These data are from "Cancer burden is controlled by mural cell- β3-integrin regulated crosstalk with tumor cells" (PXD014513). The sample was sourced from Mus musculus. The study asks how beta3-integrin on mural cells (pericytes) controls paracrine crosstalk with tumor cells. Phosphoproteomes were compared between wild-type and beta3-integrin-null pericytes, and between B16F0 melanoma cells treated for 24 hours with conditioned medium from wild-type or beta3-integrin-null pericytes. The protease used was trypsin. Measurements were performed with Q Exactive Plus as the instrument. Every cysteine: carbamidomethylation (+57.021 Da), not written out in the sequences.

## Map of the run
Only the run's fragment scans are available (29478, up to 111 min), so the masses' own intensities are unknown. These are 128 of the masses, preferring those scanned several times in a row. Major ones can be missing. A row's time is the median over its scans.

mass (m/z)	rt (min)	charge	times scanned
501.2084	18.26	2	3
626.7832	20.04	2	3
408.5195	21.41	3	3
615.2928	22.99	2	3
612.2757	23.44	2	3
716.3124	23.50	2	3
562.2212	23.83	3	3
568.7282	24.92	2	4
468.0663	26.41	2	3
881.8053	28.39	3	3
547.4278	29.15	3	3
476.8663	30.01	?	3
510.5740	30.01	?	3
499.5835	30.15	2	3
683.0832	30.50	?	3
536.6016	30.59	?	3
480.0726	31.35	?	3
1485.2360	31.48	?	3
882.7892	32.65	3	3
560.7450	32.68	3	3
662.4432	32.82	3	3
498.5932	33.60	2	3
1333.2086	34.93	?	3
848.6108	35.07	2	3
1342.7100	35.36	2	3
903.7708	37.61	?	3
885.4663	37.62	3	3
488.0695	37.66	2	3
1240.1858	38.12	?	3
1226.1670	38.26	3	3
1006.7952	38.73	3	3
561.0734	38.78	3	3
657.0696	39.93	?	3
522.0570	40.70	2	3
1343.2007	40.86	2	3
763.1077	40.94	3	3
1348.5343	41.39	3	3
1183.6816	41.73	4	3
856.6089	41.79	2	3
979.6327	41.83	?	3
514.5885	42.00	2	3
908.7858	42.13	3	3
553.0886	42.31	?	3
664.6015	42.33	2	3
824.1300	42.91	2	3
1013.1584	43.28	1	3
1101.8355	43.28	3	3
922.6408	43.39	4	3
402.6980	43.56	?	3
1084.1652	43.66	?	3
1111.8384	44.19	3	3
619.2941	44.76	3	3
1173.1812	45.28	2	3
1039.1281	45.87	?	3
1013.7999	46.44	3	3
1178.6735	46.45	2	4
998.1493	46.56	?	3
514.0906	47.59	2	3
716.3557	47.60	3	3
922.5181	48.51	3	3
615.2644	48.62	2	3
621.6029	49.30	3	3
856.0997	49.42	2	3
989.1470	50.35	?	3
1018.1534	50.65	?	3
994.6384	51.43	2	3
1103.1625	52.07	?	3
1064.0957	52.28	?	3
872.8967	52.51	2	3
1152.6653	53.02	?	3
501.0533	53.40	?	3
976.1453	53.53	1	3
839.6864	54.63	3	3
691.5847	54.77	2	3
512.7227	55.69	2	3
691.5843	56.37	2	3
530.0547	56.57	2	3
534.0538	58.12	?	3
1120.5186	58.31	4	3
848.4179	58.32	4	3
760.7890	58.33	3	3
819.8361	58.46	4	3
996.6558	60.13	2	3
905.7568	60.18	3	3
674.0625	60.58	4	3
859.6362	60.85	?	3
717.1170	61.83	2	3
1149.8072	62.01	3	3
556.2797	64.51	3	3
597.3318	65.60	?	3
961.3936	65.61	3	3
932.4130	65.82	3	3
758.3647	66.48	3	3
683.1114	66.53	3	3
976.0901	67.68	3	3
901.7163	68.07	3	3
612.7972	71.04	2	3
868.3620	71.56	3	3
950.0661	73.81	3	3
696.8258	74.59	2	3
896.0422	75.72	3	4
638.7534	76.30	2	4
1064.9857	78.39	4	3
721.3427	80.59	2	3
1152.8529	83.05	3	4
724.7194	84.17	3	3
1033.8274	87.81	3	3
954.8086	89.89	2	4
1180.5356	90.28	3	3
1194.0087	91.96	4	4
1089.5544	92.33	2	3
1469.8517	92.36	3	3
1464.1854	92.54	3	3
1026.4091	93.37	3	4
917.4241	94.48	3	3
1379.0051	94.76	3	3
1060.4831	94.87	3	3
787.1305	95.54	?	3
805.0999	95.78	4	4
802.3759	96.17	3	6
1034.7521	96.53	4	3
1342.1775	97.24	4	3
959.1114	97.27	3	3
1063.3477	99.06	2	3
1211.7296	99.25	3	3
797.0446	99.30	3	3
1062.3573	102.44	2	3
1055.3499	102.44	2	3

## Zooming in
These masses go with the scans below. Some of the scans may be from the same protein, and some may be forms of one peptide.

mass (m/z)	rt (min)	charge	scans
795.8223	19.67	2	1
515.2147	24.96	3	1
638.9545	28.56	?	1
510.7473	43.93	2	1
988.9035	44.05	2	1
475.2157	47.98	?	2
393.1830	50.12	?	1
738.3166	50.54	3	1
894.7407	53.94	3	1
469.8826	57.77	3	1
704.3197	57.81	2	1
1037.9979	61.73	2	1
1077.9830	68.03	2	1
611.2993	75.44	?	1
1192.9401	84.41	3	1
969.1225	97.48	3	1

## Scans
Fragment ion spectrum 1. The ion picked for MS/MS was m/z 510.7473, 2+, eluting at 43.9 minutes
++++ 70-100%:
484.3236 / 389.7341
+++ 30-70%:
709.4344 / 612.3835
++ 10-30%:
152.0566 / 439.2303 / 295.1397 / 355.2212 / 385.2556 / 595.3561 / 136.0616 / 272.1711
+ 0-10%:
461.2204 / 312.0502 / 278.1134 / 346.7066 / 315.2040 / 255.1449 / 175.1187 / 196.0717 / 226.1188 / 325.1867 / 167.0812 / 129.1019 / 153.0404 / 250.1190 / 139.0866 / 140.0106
First choice: GSS[Phospho]PQVLPR (95%)
Source protein: Immunoglobulin superfamily member 11 (Igsf11, P0C673)
Assigned peaks: 484.32 is y4, 389.73 is y7-H3PO4++, 709.43 is y6, 612.38 is y5, 355.22 is y6++, 385.26 is y3, 595.36 is y5-NH3, 272.17 is y2, 346.71 is y6-NH3++, 255.14 is y2-NH3, 175.12 is y1, 226.12 is int PQ, 325.19 is int PQV

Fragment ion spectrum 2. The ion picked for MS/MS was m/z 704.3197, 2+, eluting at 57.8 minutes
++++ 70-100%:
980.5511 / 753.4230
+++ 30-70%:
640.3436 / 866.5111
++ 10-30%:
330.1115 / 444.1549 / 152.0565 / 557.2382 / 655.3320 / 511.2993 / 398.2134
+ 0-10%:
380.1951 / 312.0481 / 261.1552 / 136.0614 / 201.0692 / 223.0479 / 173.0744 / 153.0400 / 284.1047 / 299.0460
First choice: S[Phospho]MENLIELHNK (99%)
Source protein: Tubby-related protein 3 (Tulp3, O88413)
Assigned peaks: 980.55 is y8, 753.42 is y6, 640.34 is y5, 866.51 is y7, 330.11 is b3-H3PO4, 444.15 is b4-H3PO4, 557.24 is b5-H3PO4, 655.33 is prec-H3PO4++, 511.30 is y4, 398.21 is y3, 380.20 is int ELH, 261.16 is y2, 201.07 is b2-H3PO4, 299.05 is b2

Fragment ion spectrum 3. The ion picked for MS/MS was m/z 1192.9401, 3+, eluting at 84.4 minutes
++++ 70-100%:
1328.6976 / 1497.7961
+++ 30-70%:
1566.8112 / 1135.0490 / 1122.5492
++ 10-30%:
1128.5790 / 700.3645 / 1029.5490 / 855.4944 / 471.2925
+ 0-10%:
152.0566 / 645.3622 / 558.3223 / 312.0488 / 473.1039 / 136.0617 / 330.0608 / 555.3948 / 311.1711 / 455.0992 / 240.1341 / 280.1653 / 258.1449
First choice: GISASS[Phospho]PLQTSIVRPAGLADFGPSSASSPLSSPLNK (70%); alternatively GISAS[Phospho]SPLQTSIVRPAGLADFGPSSASSPLSSPLNK (15%); alternatively another sequence or form (15%)
Source protein: Chromatin-remodeling ATPase INO80 (Ino80, Q6ZPV2)
Assigned peaks for the first candidate: 1328.70 is y27++, 1497.80 is y30++, 1128.58 is y23++, 1029.55 is y10, 855.49 is y8, 471.29 is y4, 645.36 is y6, 558.32 is y5, 311.17 is b4-H2O, 240.13 is b3-H2O, 258.14 is b3

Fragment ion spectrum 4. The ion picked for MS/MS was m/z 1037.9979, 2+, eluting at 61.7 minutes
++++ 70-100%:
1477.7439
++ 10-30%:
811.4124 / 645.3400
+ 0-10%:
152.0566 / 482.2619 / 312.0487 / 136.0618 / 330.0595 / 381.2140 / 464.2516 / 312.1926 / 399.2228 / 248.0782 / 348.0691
First choice: TPISTPVSGTPQPS[Phospho]PMIER (90%)
Source protein: BAR/IMD domain-containing adapter protein 2-like 1 (Baiap2l1, Q9DBJ3)
Assigned peaks: 1477.74 is y14-H3PO4, 811.41 is y7-H3PO4, 645.34 is y5, 482.26 is b5-H2O, 381.21 is b4-H2O, 312.19 is b3, 399.22 is b4

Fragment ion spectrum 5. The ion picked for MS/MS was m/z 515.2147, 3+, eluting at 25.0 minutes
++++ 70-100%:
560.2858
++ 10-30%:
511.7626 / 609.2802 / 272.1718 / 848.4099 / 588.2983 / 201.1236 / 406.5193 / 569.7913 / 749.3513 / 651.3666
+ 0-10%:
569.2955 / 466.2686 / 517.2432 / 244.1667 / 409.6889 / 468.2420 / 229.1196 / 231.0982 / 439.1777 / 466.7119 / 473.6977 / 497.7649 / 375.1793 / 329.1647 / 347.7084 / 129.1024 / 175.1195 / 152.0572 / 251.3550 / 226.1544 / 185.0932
First choice: VEPSSQS[Phospho]PGRS[Phospho]PR (98%)
Source protein: ELKS/Rab6-interacting/CAST family member 1 (Erc1, Q99MI1)
Assigned peaks: 609.28 is y11-H3PO4++, 272.17 is y2, 201.12 is a2, 749.35 is y6, 651.37 is y6-H3PO4, 517.24 is y9-H3PO4++, 409.69 is y7-H3PO4++, 229.12 is b2, 439.18 is y3, 375.18 is y6++, 175.12 is y1

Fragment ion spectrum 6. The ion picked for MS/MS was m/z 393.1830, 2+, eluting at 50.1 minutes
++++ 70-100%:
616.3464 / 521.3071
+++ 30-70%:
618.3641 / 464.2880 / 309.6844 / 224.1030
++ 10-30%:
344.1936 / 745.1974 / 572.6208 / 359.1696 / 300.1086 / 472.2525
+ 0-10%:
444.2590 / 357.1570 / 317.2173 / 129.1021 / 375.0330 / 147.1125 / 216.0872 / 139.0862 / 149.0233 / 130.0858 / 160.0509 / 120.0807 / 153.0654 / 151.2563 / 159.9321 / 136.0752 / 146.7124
First choice: S[Phospho]PGFGIK (98%)
Source protein: Pre-mRNA-processing factor 40 homolog B (Prpf40b, Q80W14)
Assigned peaks: 521.31 is y5, 618.36 is y6, 464.29 is y4, 309.68 is y6++, 224.10 is b3-H3PO4, 344.19 is prec-H3PO4++, 359.17 is int PGFG, 472.25 is int PGFGI, 317.22 is y3, 129.10 is y1-H2O, 147.11 is y1, 130.09 is y1-NH3, 120.08 is imm. F

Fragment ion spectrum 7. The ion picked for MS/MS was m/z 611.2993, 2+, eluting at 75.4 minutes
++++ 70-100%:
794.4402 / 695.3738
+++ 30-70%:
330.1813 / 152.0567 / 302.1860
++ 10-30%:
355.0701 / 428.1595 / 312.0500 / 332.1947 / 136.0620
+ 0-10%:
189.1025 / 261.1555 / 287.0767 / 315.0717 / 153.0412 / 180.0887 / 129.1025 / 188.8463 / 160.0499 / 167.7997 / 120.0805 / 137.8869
First choice: S[Phospho]FLVSYIANK (99%)
Source protein: Glutamine--tRNA ligase (Qars1, Q8BML9)
Assigned peaks: 794.44 is y7, 695.37 is y6, 330.18 is b3-H3PO4, 428.16 is b3, 332.19 is y3, 261.16 is y2, 287.08 is a2, 315.07 is b2, 129.10 is y1-H2O, 120.08 is imm. F

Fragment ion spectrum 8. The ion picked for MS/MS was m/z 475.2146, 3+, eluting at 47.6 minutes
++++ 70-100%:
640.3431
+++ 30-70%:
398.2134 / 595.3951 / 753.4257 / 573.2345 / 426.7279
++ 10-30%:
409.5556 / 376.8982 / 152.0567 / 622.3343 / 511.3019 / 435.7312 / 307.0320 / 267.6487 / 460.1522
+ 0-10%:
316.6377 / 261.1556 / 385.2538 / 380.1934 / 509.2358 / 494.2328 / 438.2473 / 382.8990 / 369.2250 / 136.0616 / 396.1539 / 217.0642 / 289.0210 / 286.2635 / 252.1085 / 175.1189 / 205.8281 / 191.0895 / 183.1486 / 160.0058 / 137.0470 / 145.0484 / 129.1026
Against scan 2, the neutral mass is about 16.00 Da heavier. Shared peaks include scan 2's y2, y3, y4, y5 and y6.
First choice: S[Phospho]M[Oxidation]ENLIELHNK (99%)
Source protein: Tubby-related protein 3 (Tulp3, O88413)
Assigned peaks: 640.34 is y5, 398.21 is y3, 753.43 is y6, 573.23 is b5-H3PO4, 622.33 is y5-H2O, 511.30 is y4, 460.15 is b4-H3PO4, 261.16 is y2, 380.19 is int ELH, 494.23 is int ELHN, 217.06 is b2-H3PO4, 252.11 is int HN, 129.10 is y1-H2O

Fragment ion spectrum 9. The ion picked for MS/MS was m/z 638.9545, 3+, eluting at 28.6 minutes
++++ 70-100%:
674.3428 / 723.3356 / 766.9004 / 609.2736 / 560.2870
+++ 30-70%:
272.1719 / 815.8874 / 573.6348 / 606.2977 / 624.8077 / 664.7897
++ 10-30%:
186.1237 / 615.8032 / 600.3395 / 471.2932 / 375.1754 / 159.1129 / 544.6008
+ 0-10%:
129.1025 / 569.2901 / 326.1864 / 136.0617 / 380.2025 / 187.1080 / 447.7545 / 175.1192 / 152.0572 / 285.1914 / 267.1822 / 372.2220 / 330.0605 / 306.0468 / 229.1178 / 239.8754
Compared with scan 5, the neutral mass is about 371.22 Da heavier. The peaks in common include that scan's y1, y2 and y6++. Shifted by that mass: that scan's b2 to 600.34 (b6 here).
First choice: SVGKVEPSSQS[Phospho]PGRS[Phospho]PR (60%); alternatively SVGKVEPS[Phospho]SQSPGRS[Phospho]PR (15%); alternatively SVGKVEPSS[Phospho]QSPGRS[Phospho]PR (10%)
Source protein: ELKS/Rab6-interacting/CAST family member 1 (Erc1, Q99MI1)
Assigned peaks for the first candidate: 723.34 is y13-H3PO4++, 609.27 is y11-H3PO4++, 272.17 is y2, 815.89 is y15-H3PO4++, 606.30 is prec-H3PO4+++, 186.12 is int GK, 600.34 is b6, 471.29 is b5, 375.18 is y6++, 159.11 is a2, 326.19 is y6-H3PO4++, 187.11 is b2, 175.12 is y1, 285.19 is int VGK, 372.22 is b4, 229.12 is int VE

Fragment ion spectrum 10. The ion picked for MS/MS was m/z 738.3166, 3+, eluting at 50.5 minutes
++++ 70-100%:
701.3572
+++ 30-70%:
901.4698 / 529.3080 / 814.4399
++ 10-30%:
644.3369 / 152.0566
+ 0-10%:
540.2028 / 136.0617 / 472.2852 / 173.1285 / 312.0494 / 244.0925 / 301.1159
First choice: S[Phospho]SSGSEHSTEGSVSLGDGPLSR (20%); alternatively SSS[Phospho]GSEHSTEGSVSLGDGPLSR (20%); alternatively SS[Phospho]SGSEHSTEGSVSLGDGPLSR (20%); alternatively SSSGSEHS[Phospho]TEGSVSLGDGPLSR (10%); alternatively another sequence or form (30%)
Source protein: La-related protein 4 (Larp4, Q8BWW4), if the peptide is right
Assigned peaks for the first candidate: 701.36 is y7, 901.47 is y9, 529.31 is y5, 814.44 is y8, 644.34 is y6, 472.29 is y4, 244.09 is b3-H3PO4, 301.12 is b4-H3PO4

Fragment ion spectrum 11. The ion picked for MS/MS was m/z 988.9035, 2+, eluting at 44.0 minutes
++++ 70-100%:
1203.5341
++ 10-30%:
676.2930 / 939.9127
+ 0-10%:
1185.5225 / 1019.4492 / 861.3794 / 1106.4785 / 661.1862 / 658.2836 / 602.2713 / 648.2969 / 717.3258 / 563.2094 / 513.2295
First choice: AYS[Phospho]GSDLPSGTGSGGGGADGAR (50%); alternatively AYSGS[Phospho]DLPSGTGSGGGGADGAR (40%)
Source protein: E3 ubiquitin-protein ligase ZNRF2 (Znrf2, Q71FD5)
Assigned peaks for the first candidate: 1203.53 is y15, 676.29 is b7-H3PO4, 939.91 is prec-H3PO4++, 1185.52 is y15-H2O, 1019.45 is y13, 861.38 is y11, 1106.48 is y14, 661.19 is b6, 602.27 is y15++, 717.33 is y9, 563.21 is b6-H3PO4

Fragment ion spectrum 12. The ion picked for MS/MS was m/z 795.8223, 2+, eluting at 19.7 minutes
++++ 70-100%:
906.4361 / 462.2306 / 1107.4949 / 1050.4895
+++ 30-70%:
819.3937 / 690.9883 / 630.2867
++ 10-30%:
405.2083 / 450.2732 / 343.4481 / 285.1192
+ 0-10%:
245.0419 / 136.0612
First choice: T[Phospho]NSTGGSSGNSVGGGSGK (50%); alternatively TNS[Phospho]TGGSSGNSVGGGSGK (40%)
Source protein: ELKS/Rab6-interacting/CAST family member 1 (Erc1, Q99MI1)
Assigned peaks for the first candidate: 906.44 is y11, 462.23 is y6, 1107.49 is y14, 1050.49 is y13, 819.39 is y10, 405.21 is y5, 285.12 is b3-H3PO4

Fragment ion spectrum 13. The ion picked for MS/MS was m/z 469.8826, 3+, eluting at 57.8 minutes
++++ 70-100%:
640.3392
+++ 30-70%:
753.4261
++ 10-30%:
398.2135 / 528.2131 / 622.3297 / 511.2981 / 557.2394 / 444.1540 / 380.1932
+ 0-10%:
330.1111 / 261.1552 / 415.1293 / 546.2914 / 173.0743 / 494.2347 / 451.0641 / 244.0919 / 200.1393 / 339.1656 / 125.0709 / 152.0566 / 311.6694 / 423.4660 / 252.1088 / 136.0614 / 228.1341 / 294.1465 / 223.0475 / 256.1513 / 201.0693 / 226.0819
Same neutral mass as scan 2, in a different charge state and at about the same time. Shared peaks include that scan's y2, y3, y4, y5 and y6.
First choice: S[Phospho]MENLIELHNK (99%)
Source protein: Tubby-related protein 3 (Tulp3, O88413)
Assigned peaks: 640.34 is y5, 753.43 is y6, 398.21 is y3, 622.33 is y5-H2O, 511.30 is y4, 557.24 is b5-H3PO4, 444.15 is b4-H3PO4, 380.19 is int ELH, 330.11 is b3-H3PO4, 261.16 is y2, 546.29 is y9-H2O++, 494.23 is int ELHN, 244.09 is int EN, 200.14 is int NL-CO, 311.67 is y5-H2O++, 252.11 is int HN, 228.13 is int NL, 256.15 is y4++, 201.07 is b2-H3PO4, 226.08 is int EN-H2O

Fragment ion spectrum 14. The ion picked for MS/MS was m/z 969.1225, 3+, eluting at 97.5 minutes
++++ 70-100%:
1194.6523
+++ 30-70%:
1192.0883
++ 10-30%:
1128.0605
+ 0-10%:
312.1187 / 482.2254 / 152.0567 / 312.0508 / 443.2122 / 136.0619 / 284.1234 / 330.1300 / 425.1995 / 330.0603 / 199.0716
First choice: [Acetyl]-AS[Phospho]ELGAGDDGSSTELAKPLYLQYLER (55%); alternatively another sequence or form (45%)
Source protein: Chromatin-remodeling ATPase INO80 (Ino80, Q6ZPV2), if the peptide is right
Assigned peaks: 1194.65 is y9, 1192.09 is y22++, 1128.06 is y20++, 312.12 is b3-H3PO4, 482.23 is b5-H3PO4, 425.20 is b4-H3PO4

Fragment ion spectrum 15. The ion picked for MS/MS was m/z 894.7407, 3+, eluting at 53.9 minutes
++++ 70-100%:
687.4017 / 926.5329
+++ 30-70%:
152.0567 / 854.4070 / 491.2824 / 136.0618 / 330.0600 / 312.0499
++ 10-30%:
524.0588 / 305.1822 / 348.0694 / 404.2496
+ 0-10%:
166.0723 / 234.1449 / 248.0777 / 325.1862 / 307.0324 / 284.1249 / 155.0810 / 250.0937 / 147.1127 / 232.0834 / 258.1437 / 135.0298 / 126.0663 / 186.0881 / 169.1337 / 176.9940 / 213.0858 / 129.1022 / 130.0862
First choice: ATEETGPVQSGQANCQGLS[Phospho]PVSVASK (90%)
Source protein: Zinc finger transcription factor Trps1 (Trps1, Q925H1)
Assigned peaks: 687.40 is y7, 926.53 is y10-H3PO4, 854.41 is y8, 491.28 is y5, 305.18 is y3, 404.25 is y4, 234.14 is y2, 325.19 is int PVQ, 284.12 is b3-H2O, 155.08 is b2-H2O, 147.11 is y1, 258.14 is int SVA, 186.09 is int GQ, 129.10 is y1-H2O, 130.09 is y1-NH3

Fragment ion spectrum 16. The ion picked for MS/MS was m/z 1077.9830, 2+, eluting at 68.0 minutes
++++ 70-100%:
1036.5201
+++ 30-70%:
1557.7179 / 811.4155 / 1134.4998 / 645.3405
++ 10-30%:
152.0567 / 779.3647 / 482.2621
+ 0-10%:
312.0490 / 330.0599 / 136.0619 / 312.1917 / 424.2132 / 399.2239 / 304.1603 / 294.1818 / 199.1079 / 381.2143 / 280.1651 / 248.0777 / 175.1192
Relative to scan 4, this peptide measures about 79.97 Da heavier. Shared peaks include scan 4's b3, b4 and y5.
First choice: TPISTPVS[Phospho]GTPQPS[Phospho]PMIER (75%); alternatively TPISTPVSGT[Phospho]PQPS[Phospho]PMIER (20%)
Source protein: BAR/IMD domain-containing adapter protein 2-like 1 (Baiap2l1, Q9DBJ3)
Assigned peaks for the first candidate: 1036.52 is y9-H3PO4, 1557.72 is y14-H3PO4, 811.42 is y7-H3PO4, 1134.50 is y9, 645.34 is y5, 779.36 is y14-H3PO4++, 482.26 is b5-H2O, 312.19 is b3, 399.22 is b4, 304.16 is y2, 294.18 is b3-H2O, 199.11 is b2, 381.21 is b4-H2O, 175.12 is y1

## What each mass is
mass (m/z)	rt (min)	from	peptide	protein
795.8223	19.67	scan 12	T[Phospho]NSTGGSSGNSVGGGSGK (site uncertain)	Erc1
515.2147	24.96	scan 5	VEPSSQS[Phospho]PGRS[Phospho]PR	Erc1
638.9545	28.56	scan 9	SVGKVEPSSQS[Phospho]PGRS[Phospho]PR (site uncertain)	Erc1
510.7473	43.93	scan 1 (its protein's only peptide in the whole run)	GSS[Phospho]PQVLPR	Igsf11 (rests on one peptide)
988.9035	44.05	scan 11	AYS[Phospho]GSDLPSGTGSGGGGADGAR (site uncertain)	Znrf2
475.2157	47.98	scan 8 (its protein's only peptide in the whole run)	S[Phospho]M[Oxidation]ENLIELHNK	Tulp3 (rests on one peptide)
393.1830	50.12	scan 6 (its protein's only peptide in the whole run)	S[Phospho]PGFGIK	Prpf40b (rests on one peptide)
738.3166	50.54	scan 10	S[Phospho]SSGSEHSTEGSVSLGDGPLSR (only a guess)	Larp4, if the peptide is right
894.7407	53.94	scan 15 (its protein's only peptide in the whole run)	ATEETGPVQSGQANCQGLS[Phospho]PVSVASK	Trps1 (rests on one peptide)
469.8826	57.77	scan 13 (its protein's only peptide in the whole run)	S[Phospho]MENLIELHNK	Tulp3 (rests on one peptide)
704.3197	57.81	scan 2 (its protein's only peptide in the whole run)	S[Phospho]MENLIELHNK	Tulp3 (rests on one peptide)
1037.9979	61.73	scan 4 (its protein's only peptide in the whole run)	TPISTPVSGTPQPS[Phospho]PMIER	Baiap2l1 (rests on one peptide)
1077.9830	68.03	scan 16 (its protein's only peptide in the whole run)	TPISTPVS[Phospho]GTPQPS[Phospho]PMIER (site uncertain)	Baiap2l1 (rests on one peptide)
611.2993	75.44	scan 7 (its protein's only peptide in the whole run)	S[Phospho]FLVSYIANK	Qars1 (rests on one peptide)
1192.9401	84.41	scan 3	GISASS[Phospho]PLQTSIVRPAGLADFGPSSASSPLSSPLNK (site uncertain)	Ino80
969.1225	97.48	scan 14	[Acetyl]-AS[Phospho]ELGAGDDGSSTELAKPLYLQYLER (uncertain)	Ino80, if the peptide is right

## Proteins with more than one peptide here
- Scans 5, 9 and 12: 3 peptides of ELKS/Rab6-interacting/CAST family member 1 (Erc1, Q99MI1). These scans cover residues 7-23 and 35-52 of its 1120 residues.